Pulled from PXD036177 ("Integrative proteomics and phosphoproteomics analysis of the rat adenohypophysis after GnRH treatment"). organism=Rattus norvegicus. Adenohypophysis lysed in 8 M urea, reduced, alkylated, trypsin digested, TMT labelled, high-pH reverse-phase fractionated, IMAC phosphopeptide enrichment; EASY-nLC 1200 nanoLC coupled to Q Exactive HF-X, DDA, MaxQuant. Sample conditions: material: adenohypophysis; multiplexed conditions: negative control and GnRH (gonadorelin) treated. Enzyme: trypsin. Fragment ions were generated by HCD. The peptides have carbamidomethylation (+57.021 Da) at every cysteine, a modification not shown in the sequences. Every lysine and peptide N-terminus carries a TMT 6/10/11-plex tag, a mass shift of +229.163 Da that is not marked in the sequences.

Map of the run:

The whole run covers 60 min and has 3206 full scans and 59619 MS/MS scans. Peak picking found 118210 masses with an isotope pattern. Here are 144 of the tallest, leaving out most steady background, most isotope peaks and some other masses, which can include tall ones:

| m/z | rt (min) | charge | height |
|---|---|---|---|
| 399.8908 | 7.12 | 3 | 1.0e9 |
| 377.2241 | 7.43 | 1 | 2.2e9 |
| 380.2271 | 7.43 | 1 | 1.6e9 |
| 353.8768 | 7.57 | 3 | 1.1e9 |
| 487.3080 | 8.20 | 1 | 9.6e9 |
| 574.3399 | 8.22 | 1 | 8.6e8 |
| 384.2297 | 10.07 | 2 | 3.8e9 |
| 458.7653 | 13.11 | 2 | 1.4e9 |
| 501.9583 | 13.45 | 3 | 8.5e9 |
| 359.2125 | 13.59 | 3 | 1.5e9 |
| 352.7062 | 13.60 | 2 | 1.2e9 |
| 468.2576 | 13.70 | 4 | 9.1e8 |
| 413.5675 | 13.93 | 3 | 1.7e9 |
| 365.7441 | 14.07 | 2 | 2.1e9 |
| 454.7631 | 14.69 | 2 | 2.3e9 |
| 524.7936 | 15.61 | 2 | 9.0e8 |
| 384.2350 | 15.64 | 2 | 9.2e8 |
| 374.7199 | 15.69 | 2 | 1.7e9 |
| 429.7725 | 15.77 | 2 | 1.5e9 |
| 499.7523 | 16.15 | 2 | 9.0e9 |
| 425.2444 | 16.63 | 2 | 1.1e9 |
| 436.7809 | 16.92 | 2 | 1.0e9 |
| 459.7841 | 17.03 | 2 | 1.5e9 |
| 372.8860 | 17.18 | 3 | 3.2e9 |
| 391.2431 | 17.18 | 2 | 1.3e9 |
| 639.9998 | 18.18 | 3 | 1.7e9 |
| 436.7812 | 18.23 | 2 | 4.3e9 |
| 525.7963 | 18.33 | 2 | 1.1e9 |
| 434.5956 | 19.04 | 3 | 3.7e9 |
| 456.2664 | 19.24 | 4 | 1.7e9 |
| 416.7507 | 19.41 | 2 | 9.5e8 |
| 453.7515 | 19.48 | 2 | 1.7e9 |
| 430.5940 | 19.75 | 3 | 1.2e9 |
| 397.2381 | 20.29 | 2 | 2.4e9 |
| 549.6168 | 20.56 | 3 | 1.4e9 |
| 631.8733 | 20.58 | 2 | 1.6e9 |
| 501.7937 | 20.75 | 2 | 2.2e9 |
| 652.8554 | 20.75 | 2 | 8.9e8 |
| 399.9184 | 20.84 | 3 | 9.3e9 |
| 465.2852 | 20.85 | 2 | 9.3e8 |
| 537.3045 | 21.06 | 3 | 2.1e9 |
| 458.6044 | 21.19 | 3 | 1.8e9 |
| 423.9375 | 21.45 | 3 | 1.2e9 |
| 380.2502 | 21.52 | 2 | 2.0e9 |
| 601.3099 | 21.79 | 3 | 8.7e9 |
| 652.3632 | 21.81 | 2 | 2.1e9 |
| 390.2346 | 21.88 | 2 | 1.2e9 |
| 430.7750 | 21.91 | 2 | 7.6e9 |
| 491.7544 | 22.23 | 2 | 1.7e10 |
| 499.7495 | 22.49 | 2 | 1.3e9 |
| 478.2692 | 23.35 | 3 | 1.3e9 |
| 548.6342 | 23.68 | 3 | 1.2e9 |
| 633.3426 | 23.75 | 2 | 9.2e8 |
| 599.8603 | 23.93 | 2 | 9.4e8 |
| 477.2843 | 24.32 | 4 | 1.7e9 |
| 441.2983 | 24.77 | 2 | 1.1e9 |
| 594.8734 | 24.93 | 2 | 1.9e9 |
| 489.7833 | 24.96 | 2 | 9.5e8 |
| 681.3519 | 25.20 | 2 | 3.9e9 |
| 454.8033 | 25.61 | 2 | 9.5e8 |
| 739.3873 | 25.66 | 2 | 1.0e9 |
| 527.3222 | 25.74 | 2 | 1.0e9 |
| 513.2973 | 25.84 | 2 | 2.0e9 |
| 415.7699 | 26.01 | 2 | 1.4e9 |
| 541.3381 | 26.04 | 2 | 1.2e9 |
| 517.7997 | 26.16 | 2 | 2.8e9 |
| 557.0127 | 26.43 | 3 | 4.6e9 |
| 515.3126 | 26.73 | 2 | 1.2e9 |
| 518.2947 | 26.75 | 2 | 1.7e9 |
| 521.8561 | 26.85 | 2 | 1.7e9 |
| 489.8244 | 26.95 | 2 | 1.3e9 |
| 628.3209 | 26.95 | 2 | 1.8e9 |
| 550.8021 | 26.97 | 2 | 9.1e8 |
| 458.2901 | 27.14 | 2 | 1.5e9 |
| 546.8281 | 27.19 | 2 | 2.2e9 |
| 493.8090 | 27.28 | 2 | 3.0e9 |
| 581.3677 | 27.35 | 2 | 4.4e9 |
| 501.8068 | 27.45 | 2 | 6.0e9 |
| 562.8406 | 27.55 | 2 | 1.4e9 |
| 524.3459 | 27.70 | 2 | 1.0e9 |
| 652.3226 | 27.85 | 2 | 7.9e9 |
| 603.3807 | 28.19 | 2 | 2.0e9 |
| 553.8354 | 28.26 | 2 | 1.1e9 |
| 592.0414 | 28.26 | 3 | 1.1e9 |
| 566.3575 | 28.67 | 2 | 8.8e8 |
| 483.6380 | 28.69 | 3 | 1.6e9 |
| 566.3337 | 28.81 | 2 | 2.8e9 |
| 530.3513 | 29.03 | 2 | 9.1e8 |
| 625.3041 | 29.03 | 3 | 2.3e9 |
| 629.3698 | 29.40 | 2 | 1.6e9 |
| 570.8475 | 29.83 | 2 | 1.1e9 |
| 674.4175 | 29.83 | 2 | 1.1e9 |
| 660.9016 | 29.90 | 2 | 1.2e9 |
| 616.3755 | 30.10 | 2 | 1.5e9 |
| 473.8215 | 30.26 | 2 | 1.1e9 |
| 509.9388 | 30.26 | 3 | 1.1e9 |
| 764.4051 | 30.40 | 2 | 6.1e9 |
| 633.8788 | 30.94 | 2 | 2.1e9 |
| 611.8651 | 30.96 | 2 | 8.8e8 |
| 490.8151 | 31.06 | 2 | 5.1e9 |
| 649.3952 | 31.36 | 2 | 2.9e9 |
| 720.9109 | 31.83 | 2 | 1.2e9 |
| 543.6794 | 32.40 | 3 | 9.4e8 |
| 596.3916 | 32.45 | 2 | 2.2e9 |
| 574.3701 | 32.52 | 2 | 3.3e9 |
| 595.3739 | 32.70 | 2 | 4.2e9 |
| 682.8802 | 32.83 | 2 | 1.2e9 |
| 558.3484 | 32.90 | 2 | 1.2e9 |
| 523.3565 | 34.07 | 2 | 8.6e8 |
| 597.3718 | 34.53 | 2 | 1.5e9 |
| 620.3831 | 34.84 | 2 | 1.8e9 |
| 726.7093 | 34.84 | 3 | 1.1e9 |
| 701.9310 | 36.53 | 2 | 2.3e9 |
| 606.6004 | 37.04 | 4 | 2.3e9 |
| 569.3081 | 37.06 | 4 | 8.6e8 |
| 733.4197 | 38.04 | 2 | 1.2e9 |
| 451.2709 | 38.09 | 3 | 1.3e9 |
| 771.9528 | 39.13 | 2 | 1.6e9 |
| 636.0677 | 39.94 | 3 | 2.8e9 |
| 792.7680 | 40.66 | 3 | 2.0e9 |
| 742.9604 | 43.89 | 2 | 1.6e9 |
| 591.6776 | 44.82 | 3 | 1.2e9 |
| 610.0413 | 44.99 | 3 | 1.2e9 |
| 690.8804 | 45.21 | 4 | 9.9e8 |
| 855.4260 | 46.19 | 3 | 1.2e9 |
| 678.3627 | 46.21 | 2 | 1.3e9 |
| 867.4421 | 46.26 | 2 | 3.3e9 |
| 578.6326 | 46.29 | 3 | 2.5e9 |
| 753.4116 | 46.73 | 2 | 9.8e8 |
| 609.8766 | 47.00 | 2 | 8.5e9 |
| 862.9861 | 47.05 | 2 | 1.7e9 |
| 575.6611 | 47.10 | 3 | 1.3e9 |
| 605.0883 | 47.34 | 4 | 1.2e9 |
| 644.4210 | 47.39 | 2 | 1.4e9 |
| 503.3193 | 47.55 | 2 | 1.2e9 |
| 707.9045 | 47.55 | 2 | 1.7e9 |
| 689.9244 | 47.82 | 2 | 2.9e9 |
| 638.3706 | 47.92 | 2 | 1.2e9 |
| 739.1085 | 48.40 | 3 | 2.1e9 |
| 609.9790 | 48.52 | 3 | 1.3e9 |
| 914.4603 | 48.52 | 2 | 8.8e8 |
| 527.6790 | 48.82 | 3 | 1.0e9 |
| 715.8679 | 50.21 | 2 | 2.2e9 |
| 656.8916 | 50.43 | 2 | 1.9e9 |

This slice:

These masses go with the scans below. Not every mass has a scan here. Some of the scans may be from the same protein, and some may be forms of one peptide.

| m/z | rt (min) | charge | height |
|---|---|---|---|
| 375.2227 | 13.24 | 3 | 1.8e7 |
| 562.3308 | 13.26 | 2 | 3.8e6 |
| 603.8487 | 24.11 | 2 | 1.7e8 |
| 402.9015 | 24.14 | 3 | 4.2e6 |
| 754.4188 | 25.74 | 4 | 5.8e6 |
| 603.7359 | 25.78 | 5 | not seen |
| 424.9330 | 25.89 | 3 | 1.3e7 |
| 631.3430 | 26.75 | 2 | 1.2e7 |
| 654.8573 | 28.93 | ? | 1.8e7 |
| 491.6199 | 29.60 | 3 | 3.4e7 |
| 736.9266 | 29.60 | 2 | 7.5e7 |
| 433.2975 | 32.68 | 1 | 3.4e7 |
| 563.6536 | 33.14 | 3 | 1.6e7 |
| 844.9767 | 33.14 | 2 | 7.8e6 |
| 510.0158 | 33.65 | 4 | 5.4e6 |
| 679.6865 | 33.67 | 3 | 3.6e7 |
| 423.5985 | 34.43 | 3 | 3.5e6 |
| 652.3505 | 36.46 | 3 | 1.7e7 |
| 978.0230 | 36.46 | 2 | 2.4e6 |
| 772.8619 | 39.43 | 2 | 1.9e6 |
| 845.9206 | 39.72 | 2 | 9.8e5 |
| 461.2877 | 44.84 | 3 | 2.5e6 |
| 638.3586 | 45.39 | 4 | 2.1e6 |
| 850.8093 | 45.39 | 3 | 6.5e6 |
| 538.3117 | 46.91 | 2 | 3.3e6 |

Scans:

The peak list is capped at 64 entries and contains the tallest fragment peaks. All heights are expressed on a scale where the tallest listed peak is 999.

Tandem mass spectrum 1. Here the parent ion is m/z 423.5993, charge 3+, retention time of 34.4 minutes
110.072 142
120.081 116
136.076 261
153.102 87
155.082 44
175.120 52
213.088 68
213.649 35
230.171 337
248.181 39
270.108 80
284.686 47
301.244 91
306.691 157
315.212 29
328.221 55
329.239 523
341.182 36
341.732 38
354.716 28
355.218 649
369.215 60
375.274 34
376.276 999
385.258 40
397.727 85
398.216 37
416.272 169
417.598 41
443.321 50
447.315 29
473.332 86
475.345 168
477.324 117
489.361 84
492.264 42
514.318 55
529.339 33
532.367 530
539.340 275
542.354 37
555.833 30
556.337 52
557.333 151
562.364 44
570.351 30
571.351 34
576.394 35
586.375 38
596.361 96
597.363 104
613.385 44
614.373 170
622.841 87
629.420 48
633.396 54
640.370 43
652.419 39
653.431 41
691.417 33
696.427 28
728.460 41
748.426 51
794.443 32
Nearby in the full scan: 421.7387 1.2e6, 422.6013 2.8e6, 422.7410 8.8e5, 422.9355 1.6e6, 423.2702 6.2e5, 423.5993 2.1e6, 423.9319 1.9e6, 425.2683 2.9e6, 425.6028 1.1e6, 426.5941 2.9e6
Call: VPMT[-18.0106]PGVK [high, 90%]
Assigned peaks:
376.276	y1
532.367	y3
329.239	b1
230.171	tag ion
475.345	y2
557.333	b3
301.244	a1
629.420	y4
640.370	b4
417.598	precursor-H2O+++
529.339	a3
794.443	b6
315.212	y4++

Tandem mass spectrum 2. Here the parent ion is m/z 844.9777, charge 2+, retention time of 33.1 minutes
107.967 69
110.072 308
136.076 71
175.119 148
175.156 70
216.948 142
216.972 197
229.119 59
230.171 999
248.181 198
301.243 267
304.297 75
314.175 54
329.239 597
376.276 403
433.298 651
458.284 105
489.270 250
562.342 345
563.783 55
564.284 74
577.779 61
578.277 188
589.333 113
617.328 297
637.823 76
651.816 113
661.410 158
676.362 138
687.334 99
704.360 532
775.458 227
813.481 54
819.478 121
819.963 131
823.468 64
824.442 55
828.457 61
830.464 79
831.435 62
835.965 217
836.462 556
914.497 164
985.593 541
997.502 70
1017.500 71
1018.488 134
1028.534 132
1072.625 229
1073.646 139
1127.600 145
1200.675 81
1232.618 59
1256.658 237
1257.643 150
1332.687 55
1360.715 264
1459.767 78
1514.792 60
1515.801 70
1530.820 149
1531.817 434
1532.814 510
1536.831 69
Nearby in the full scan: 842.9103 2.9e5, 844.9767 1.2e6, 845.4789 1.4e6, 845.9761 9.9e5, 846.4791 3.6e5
Call: VCQSPINVEGK [very high, 99%]
Assigned peaks:
230.171	tag ion
433.298	y2
329.239	b1
836.462	precursor-NH3++
985.593	y7
704.360	b4
376.276	y1
562.342	y3
617.328	b3
301.243	a1
1360.715	y10
489.270	b2
1256.658	b9
1072.625	y8
775.458	y5
835.965	precursor-H2O++
914.497	b6
661.410	y4
1127.600	b8
676.362	a4
1028.534	b7
589.333	a3
687.334	b4-NH3
1200.675	y9
229.119	VE internal

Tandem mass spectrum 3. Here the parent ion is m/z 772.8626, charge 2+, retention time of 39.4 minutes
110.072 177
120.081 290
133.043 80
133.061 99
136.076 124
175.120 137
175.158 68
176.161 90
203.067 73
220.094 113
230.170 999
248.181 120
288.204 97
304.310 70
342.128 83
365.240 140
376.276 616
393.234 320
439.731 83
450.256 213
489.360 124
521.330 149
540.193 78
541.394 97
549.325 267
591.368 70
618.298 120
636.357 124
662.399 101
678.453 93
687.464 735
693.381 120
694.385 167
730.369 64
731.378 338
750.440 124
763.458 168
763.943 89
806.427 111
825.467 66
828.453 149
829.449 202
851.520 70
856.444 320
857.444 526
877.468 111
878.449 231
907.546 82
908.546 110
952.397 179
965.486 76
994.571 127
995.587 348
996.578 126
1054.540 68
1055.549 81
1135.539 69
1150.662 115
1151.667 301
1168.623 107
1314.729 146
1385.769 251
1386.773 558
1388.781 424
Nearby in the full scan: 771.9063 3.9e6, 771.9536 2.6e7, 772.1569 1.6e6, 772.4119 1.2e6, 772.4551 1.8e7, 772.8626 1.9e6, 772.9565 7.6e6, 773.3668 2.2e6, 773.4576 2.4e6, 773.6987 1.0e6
Call: GSDELFSTCVSN [high, 85%]
Assigned peaks:
230.170	tag ion
731.378	b5
120.081	imm. F
878.449	b6
618.298	b4
220.094	y2
133.061	y1
133.043	imm. C(cam)
965.486	b7
203.067	y2-NH3

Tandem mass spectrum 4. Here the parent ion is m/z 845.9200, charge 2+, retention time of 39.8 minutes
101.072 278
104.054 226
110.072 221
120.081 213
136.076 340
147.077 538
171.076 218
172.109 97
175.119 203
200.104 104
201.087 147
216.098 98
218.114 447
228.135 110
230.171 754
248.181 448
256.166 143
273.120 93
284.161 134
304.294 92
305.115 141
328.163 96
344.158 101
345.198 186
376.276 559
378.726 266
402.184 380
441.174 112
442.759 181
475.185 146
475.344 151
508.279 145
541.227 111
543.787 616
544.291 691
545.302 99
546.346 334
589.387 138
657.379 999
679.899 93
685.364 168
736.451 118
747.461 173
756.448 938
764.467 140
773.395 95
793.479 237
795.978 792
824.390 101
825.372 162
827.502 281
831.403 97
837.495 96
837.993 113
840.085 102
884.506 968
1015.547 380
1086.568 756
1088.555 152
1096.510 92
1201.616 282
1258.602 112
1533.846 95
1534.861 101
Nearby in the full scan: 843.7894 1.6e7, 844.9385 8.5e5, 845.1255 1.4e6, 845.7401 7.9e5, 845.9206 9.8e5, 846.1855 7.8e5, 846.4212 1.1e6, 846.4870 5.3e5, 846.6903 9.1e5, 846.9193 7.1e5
Call: ENALVQMADGSQAQ [very high, 99%]
Assigned peaks:
657.379	b4
884.506	b6
756.448	b5
230.171	tag ion
544.291	b3
147.077	y1
218.114	y2
1015.547	b7
1201.616	b9
101.072	imm. Q
104.054	imm. M
201.087	y2-NH3
200.104	y2-H2O
344.158	GSQA internal
328.163	y3-H2O
273.120	GSQ internal

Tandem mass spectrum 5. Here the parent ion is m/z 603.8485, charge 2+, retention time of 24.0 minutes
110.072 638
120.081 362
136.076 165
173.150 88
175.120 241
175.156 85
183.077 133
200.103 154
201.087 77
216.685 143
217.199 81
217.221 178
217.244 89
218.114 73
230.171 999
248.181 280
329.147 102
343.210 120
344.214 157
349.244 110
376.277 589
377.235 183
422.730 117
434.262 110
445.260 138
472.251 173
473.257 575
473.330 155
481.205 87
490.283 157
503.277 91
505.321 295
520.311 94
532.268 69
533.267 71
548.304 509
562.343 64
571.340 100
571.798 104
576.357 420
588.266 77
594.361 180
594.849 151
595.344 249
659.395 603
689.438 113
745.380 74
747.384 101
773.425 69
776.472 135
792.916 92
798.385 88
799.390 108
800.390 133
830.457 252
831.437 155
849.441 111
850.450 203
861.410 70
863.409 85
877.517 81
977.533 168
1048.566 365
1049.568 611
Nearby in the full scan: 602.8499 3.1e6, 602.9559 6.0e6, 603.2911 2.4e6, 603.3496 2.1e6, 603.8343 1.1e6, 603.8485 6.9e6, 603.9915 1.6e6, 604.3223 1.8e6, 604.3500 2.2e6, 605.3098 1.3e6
Call: FGNPGEK [very high, 99%]
Assigned peaks:
230.171	tag ion
659.395	y4
376.277	y1
548.304	b3
120.081	imm. F
505.321	y2
830.457	y6
595.344	precursor-NH3++
377.235	b1
594.849	precursor-H2O++
349.244	a1
434.262	b2
520.311	a3
773.425	y5
562.343	y3

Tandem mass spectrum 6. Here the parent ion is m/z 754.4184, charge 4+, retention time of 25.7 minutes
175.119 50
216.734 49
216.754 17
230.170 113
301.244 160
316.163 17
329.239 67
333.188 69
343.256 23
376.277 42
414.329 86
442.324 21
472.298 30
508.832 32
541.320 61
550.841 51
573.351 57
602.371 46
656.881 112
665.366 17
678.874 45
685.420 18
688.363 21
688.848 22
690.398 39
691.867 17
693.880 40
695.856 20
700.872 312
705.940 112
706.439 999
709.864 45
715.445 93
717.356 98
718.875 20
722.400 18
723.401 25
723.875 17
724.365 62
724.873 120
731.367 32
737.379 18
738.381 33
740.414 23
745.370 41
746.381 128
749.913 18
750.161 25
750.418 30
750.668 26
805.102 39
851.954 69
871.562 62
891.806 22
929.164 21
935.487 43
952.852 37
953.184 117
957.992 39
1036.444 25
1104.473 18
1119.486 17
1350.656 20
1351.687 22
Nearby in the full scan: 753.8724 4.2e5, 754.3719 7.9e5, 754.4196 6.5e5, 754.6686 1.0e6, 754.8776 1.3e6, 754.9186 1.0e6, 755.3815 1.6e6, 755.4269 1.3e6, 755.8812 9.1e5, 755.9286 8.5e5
Call: LEEAAKPDEQGQDEGKPEK [very high, 99%]
Assigned peaks:
230.170	tag ion
656.881	b8++
851.954	y11++
573.351	y6++
550.841	b6++
602.371	y3
935.487	b13++
376.277	y1
805.102	b16+++
957.992	y13++
508.832	y5++
750.418	precursor-NH3++++ M+1
472.298	b2
750.668	precursor-NH3++++ M+2
723.401	y9++
750.161	precursor-NH3++++
343.256	b1
749.913	precursor-H2O++++

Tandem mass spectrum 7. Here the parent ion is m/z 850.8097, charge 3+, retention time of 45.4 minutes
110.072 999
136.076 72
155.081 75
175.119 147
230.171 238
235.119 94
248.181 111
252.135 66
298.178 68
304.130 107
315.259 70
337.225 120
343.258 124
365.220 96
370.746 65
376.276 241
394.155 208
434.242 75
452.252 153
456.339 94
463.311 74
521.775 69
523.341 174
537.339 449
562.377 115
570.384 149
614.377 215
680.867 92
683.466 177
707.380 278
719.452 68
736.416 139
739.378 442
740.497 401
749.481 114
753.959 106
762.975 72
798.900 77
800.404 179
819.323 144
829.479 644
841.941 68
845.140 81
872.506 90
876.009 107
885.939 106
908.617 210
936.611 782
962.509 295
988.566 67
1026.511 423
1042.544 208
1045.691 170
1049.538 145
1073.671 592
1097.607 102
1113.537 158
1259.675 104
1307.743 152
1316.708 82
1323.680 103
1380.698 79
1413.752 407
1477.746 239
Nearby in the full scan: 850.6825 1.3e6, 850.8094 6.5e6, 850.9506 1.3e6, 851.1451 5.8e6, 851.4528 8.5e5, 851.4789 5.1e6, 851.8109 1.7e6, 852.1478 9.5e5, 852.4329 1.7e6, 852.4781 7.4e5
Call: IINLGPVHPGPLSPEPQPM[+15.9949]GVR [very high, 99%]
Assigned peaks:
110.072	imm. H
936.611	b7
829.479	precursor-CH4SO+++
1073.671	b8
537.339	b8++
739.378	y14++
1026.511	y9
1413.752	y14-CH4SO
740.497	b5
962.509	y9-CH4SO
707.380	y14-CH4SO++
1477.746	y14
230.171	tag ion
614.377	b10++
908.617	a7
800.404	y7
683.466	b4
1113.537	y10
452.252	PGPLS internal
570.384	b3
175.119	y1
1049.538	y10-CH4SO
736.416	y7-CH4SO
343.258	b1
876.009	b15++
753.959	b13-H2O++
1259.675	y12-CH4SO
1323.680	y12
365.220	PGPL internal
235.119	HP internal
456.339	b2
1316.708	y13-CH4SO
845.140	precursor-NH3+++
1380.698	y13
798.900	y15-H2O++
155.081	GP internal
315.259	a1
719.452	b12++
298.178	PLS internal
988.566	b17++
252.135	PGP internal

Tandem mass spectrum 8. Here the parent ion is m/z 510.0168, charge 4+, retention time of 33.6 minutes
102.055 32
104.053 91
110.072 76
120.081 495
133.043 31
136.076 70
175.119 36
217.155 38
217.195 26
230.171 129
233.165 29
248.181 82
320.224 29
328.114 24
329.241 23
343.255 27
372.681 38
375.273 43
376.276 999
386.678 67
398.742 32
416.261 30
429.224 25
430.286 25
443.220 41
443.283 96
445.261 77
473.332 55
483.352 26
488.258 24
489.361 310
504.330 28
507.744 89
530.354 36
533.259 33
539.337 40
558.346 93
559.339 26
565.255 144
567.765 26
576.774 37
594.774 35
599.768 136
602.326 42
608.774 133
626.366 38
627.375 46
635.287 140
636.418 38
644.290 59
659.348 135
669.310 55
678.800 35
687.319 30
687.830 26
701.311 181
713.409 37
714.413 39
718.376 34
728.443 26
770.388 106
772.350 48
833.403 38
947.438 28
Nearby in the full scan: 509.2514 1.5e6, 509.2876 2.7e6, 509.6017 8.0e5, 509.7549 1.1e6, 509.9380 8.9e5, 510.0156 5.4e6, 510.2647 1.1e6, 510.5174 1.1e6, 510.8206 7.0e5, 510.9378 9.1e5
Call: EEM[+15.9949]HLEDSANFIK [very high, 99%]
Assigned peaks:
376.276	y1
120.081	imm. F
489.361	y2
701.311	b10++
565.255	b7++
635.287	b3
599.768	b8-H2O++
608.774	b8++
230.171	tag ion
104.053	imm. M
507.744	b6++
110.072	imm. H
386.678	b4++
644.290	b9++
772.350	b4
443.220	b5++
102.055	imm. E
488.258	b2
Probably co-isolated: VNPDDVGGEALGR/3 at m/z 509.94, with y1 175.119, y4 416.261, b2 443.283, y6 602.326, y7 659.348, b5 770.388

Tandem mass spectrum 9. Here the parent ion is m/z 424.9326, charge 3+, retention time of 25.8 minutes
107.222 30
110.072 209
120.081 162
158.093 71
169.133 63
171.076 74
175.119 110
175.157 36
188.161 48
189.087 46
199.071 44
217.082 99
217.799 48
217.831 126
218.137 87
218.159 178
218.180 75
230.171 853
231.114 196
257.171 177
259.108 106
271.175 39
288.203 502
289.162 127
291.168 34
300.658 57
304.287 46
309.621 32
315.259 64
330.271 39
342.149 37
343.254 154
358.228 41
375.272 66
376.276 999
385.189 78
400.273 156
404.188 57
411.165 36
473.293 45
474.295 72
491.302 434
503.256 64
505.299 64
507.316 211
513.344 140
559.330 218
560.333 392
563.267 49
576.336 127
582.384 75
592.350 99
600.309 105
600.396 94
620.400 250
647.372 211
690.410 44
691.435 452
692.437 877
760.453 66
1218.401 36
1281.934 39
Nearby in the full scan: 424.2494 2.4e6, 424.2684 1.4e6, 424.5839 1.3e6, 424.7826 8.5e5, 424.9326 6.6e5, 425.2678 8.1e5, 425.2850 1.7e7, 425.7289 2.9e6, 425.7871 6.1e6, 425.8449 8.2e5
Call: QFAAIHK [very high, 99%]
Assigned peaks:
376.276	y1
230.171	tag ion
647.372	b4
110.072	imm. H
257.171	y2++
120.081	imm. F
576.336	b3
760.453	b5
505.299	b2
358.228	b1

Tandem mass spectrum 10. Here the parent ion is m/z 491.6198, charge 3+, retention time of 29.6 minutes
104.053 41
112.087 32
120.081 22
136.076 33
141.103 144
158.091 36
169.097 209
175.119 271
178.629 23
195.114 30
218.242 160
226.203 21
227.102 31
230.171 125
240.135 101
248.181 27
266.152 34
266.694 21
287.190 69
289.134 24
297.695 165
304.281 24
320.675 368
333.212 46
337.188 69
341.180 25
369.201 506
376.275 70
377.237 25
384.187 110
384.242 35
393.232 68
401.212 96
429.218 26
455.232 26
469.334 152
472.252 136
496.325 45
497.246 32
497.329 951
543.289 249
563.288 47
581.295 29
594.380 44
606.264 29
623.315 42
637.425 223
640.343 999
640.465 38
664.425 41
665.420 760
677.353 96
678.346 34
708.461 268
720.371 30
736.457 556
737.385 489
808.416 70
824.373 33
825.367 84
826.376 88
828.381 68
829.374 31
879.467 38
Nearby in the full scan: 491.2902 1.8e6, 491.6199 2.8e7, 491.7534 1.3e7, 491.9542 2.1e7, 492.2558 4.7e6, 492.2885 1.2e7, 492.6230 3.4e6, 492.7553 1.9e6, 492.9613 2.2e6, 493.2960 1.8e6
Call: GPLPAAPPAAPER [very high, 99%]
Assigned peaks:
640.343	y6
497.329	b3
665.420	b5
736.457	b6
369.201	y7++
737.385	y7
320.675	y6++
175.119	y1
708.461	a6
543.289	y5
637.425	a5
169.097	PA internal
469.334	a3
141.103	PA-CO internal
472.252	y4
230.171	tag ion
384.187	y3-NH3
240.135	PAA internal
401.212	y3
287.190	b1
337.188	PAAP internal
594.380	b4
623.315	y6-NH3
879.467	y9
158.091	y1-NH3
384.242	b2
266.152	APP internal
112.087	imm. R-NH3
227.102	PE internal
195.114	PP internal
720.371	y7-NH3
455.232	y4-NH3

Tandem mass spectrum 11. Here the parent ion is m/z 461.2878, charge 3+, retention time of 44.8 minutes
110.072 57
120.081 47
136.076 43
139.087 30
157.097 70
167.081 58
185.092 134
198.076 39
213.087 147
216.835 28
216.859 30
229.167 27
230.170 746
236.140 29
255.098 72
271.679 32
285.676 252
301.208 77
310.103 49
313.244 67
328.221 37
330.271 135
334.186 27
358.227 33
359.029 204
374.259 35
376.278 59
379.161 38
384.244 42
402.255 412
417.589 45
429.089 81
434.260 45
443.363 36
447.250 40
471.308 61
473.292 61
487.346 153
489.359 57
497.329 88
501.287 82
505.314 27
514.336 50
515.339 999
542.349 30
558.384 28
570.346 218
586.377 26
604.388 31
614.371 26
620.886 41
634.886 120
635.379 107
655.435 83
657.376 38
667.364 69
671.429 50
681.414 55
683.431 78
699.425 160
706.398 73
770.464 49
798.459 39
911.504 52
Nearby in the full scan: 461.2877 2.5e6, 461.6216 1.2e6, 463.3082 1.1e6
Call: TALPAWHK [moderate, 80%]
Assigned peaks:
515.339	b3
230.170	tag ion
402.255	b2
699.425	y3
487.346	a3
497.329	b3-H2O
655.435	a5
683.431	b5
376.278	y1
110.072	imm. H
770.464	y4
434.260	y5++
384.244	b2-H2O
374.259	a2

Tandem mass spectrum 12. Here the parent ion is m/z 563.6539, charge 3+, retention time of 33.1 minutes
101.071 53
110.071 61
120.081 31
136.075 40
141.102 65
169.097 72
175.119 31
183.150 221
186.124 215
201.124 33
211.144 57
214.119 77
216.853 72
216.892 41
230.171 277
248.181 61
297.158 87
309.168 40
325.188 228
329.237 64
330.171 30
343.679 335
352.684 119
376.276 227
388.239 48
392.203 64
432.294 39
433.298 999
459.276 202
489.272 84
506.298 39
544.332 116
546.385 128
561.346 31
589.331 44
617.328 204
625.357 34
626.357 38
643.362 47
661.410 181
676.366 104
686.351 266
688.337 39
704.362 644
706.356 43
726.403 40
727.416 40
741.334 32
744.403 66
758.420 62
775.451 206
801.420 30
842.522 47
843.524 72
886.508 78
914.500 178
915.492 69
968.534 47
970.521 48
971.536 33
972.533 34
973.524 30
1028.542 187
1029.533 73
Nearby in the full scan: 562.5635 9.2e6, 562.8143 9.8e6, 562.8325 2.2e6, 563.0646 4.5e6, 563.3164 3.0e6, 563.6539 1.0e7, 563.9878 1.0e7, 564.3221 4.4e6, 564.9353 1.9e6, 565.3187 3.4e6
The same neutral mass as scan 2, in a different charge state and at about the same time. The peaks in common include that scan's b3, b4, b6, b7, y1, y2, y4 and y5.
Call: VCQSPINVEGK [very high, 99%]
Assigned peaks:
433.298	y2
704.362	b4
230.171	tag ion
686.351	b4-H2O
325.188	PIN internal
376.276	y1
183.150	PI-CO internal
186.124	NV-CO internal
775.451	y5
617.328	b3
1028.542	b7
661.410	y4
914.500	b6
544.332	y3-H2O
676.366	a4
489.272	b2
886.508	a6
214.119	NV internal
329.237	b1
758.420	y5-NH3
211.144	PI internal
101.071	imm. Q
589.331	a3
801.420	b5

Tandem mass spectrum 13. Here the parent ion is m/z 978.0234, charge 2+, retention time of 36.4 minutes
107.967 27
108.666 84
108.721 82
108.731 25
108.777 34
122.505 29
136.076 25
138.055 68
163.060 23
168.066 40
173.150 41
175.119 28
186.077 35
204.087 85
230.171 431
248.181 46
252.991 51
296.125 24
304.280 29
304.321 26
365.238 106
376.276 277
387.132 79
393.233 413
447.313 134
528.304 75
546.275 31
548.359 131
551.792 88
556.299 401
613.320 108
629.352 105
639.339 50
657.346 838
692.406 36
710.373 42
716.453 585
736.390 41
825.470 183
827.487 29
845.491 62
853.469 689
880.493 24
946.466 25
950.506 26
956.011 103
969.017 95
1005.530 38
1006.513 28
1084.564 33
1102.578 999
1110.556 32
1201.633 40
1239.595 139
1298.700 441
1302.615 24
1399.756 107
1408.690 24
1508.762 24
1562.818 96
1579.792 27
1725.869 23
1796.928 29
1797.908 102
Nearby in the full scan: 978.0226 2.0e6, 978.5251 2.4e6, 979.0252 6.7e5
Call: YYTPVPCEPATAK [very high, 99%]
Assigned peaks:
1102.578	y8
657.346	b3
853.469	b5
716.453	y5
1298.700	y10
230.171	tag ion
393.233	b1
556.299	b2
376.276	y1
825.470	a5
1239.595	b8
447.313	y2
548.359	y3
1399.756	y11
365.238	a1
629.352	a3
1562.818	y12
969.017	precursor-H2O++
551.792	y8++
387.132	PCE internal
528.304	a2
845.491	y6
639.339	b3-H2O
736.390	b4-H2O
1201.633	y9
1005.530	y7
1084.564	y8-H2O
1110.556	b7
827.487	y6-H2O
1579.792	b12
136.076	imm. Y

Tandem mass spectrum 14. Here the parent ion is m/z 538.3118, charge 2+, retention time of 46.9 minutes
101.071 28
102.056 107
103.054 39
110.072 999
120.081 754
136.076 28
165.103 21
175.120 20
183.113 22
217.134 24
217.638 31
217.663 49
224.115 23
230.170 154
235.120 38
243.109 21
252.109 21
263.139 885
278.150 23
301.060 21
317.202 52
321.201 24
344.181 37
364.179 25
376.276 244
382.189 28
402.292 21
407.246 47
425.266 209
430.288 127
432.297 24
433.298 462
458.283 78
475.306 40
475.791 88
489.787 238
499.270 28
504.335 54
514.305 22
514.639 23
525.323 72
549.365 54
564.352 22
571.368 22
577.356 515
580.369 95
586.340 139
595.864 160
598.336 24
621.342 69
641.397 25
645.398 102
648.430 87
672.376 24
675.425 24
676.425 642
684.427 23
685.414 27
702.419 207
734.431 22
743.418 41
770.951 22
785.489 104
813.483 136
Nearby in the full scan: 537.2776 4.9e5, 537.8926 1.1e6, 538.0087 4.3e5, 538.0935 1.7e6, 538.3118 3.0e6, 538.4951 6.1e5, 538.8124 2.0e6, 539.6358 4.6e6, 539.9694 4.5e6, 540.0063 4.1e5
Call: SLFVHPF [moderate, 75%]
Assigned peaks:
110.072	imm. H
263.139	y2
120.081	imm. F
676.425	b4
577.356	b3
230.170	tag ion
813.483	b5
430.288	b2
785.489	a5
648.430	a4
549.365	a3
317.202	b1
407.246	b5++
235.120	HP internal
382.189	y3-H2O
499.270	y4
402.292	a2

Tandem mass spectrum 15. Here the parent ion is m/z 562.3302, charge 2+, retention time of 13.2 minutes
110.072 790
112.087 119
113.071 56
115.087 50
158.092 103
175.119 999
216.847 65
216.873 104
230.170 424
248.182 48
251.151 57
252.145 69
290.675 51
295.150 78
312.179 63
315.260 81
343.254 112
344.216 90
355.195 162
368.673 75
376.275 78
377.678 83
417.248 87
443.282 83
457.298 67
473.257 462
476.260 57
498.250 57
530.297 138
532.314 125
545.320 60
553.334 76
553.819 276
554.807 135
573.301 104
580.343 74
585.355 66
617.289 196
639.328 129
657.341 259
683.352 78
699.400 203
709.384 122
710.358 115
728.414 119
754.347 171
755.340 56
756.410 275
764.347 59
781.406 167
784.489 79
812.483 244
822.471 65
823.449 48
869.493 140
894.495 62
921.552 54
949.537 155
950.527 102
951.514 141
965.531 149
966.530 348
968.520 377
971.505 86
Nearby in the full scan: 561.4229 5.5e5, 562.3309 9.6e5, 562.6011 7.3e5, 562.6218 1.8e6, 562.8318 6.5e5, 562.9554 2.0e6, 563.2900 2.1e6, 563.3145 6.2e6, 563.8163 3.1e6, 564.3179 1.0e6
Call: INQNLHR [very high, 98%]
Assigned peaks:
175.119	y1
110.072	imm. H
230.170	tag ion
553.819	precursor-NH3++
812.483	b5
699.400	b4
781.406	y6
949.537	b6
112.087	imm. R-NH3
343.254	b1
158.092	y1-NH3
315.260	a1
784.489	a5
295.150	y2-NH3
457.298	b2
585.355	b3
312.179	y2
921.552	a6
Probably co-isolated: NVHELER/2 at m/z 563.31, with y3 417.248, b2 443.282, b3 580.343, y5 683.352, b4 709.384, b5 822.471, b6 951.514

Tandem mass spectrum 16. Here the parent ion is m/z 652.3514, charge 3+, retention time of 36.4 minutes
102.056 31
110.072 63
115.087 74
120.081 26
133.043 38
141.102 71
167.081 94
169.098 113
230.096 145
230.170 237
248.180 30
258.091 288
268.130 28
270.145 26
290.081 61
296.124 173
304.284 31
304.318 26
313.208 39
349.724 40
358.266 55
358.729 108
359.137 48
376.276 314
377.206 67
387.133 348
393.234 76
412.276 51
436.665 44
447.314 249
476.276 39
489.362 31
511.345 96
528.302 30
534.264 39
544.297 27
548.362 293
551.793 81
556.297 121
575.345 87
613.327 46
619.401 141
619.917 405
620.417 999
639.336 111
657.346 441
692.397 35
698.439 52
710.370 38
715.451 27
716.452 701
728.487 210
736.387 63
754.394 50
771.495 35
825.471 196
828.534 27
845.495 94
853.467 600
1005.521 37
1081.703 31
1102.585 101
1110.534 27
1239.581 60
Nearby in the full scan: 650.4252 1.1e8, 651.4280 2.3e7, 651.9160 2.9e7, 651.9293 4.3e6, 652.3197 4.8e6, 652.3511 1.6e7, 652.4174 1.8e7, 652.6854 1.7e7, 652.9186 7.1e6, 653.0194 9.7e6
Same neutral mass as scan 13, at another charge and at about the same time. The peaks in common include that scan's y1, y2, y3, y5, y6, y7, y8 and y8++.
Call: YYTPVPCEPATAK [very high, 99%]
Assigned peaks:
716.452	y5
853.467	b5
657.346	b3
387.133	PCE internal
376.276	y1
548.362	y3
258.091	PC internal
447.314	y2
230.170	tag ion
825.471	a5
230.096	PC-CO internal
619.401	y4
556.297	b2
169.098	PA internal
639.336	b3-H2O
358.729	y5++
1102.585	y8
845.495	y6
551.793	y8++
393.234	b1
141.102	PA-CO internal
736.387	b4-H2O
290.081	CE internal
1239.581	b8
358.266	y1-H2O
698.439	y5-H2O
754.394	b4
349.724	y5-H2O++
133.043	imm. C(cam)
1005.521	y7
102.056	imm. E
528.302	a2
270.145	PAT internal

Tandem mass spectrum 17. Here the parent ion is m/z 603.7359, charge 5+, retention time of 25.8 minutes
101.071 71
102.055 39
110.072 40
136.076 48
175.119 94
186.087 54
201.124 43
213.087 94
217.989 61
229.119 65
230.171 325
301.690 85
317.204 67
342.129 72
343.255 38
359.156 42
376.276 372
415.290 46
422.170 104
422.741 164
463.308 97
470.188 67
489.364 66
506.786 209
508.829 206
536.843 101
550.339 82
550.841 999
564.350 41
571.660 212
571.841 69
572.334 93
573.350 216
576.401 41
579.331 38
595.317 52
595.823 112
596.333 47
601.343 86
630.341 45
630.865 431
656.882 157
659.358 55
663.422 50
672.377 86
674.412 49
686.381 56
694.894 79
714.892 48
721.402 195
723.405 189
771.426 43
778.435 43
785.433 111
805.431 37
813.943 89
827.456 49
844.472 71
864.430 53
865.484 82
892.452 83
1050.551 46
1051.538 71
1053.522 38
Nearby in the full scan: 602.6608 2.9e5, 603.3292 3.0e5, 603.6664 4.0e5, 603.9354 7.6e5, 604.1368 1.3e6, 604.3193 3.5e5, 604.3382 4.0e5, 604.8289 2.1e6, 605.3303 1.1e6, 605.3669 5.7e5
The same neutral mass as scan 6, at another charge and at about the same time. Recurring here: scan 6's b1, b6++, b8++, y1, y5++, y6++ and y9++.
Call: LEEAAKPDEQGQDEGKPEK [very high, 99%]
Assigned peaks:
550.841	b6++
630.865	y7++
376.276	y1
230.171	tag ion
573.350	y6++
508.829	y5++
721.402	b9++
723.405	y9++
656.882	b8++
785.433	b10++
213.087	PD internal
813.943	b11++
672.377	b4
601.343	b3
301.690	y3++
694.894	y8++
342.129	PDE internal
101.071	imm. Q
470.188	PDEQ internal
686.381	y8-NH3++
659.358	DEGK internal
186.087	QG internal
714.892	y9-NH3++
415.290	GK internal
778.435	y10-H2O++
564.350	y6-H2O++
102.055	imm. E
343.255	b1

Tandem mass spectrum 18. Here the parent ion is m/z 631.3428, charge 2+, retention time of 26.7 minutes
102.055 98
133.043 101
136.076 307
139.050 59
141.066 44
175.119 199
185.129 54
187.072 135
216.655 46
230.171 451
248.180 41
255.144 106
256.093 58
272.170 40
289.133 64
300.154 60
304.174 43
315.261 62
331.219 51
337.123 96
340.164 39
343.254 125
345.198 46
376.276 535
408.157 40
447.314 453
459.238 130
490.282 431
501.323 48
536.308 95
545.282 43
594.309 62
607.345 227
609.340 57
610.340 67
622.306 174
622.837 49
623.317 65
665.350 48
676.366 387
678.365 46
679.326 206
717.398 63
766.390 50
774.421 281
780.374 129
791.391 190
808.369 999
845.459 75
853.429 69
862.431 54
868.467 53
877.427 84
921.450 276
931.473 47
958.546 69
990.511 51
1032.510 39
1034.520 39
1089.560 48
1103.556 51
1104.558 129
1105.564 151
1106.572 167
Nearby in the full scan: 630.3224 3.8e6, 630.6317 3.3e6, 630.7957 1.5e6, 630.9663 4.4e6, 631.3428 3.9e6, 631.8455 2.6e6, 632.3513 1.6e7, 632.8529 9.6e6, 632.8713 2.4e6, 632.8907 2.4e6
Call: TGISECLPR [high, 90%]
Assigned peaks:
230.171	tag ion
175.119	y1
255.144	y2-NH3
133.043	imm. C(cam)
102.055	imm. E
877.427	b6
717.398	b5
990.511	b7
331.219	b1
622.837	precursor-NH3++
501.323	b3
931.473	y8
545.282	y4
272.170	y2

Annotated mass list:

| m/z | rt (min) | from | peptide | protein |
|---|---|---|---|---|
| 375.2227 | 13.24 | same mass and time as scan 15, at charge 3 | INQNLHR | Ube4a |
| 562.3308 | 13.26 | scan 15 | INQNLHR | Ube4a |
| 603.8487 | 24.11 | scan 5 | FGNPGEK | Ddx5 |
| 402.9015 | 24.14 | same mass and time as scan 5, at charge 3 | FGNPGEK | Ddx5 |
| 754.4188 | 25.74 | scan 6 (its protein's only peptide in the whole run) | LEEAAKPDEQGQDEGKPEK | Tceal6 (rests on one peptide) |
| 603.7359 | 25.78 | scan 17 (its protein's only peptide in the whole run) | LEEAAKPDEQGQDEGKPEK | Tceal6 (rests on one peptide) |
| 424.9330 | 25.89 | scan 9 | QFAAIHK | Ube4a |
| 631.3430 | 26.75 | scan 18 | TGISECLPR | Vps35l |
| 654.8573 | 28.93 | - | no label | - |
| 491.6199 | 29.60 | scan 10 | GPLPAAPPAAPER | Rtn4 |
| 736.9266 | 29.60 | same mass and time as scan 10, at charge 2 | GPLPAAPPAAPER | Rtn4 |
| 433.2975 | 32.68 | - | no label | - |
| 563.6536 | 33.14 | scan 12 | VCQSPINVEGK | Pip4p1 |
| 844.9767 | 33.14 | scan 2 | VCQSPINVEGK | Pip4p1 |
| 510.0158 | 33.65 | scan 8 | EEM[+15.9949]HLEDSANFIK | Atp2a2 |
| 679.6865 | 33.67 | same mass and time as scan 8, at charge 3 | EEM[+15.9949]HLEDSANFIK | Atp2a2 |
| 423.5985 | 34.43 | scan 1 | VPMT[-18.0106]PGVK | Atp2a2 |
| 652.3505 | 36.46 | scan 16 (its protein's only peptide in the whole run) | YYTPVPCEPATAK | Stat5b (rests on one peptide) |
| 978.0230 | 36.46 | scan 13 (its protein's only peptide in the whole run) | YYTPVPCEPATAK | Stat5b (rests on one peptide) |
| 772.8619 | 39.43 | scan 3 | GSDELFSTCVSN | Ptbp1 |
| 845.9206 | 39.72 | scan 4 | ENALVQMADGSQAQ | Ptbp1 |
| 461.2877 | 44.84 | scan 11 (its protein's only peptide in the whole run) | TALPAWHK (uncertain) | Twnk, if the peptide is right (rests on one peptide) |
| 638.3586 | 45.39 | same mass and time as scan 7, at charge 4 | IINLGPVHPGPLSPEPQPM[+15.9949]GVR | Pip4p1 |
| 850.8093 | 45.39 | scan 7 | IINLGPVHPGPLSPEPQPM[+15.9949]GVR | Pip4p1 |
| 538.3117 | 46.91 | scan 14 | SLFVHPF (uncertain) | Ube4a, if the peptide is right |

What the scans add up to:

- Scans 1 and 8: 2 peptides of Sarcoplasmic/endoplasmic reticulum calcium ATPase 2 (Atp2a2, P11507). These scans cover residues 534-541 and 573-585 of its 1043 residues.
- Scans 2, 7 and 12: 2 peptides of Type 1 phosphatidylinositol 4,5-bisphosphate 4-phosphatase (Pip4p1, Q5PPM8). These scans cover residues 93-103 and 157-178 of its 284 residues.
- Scans 3 and 4: 2 peptides of Polypyrimidine tract-binding protein 1 (Ptbp1, Q00438). These scans cover residues 15-26 and 400-413 of its 556 residues.
- Scans 9 and 15: 2 peptides of Ubiquitin conjugation factor E4 A (Ube4a, Q6P7A2). These scans cover residues 27-33 and 532-538 of its 1066 residues. Scan 14 may belong here too.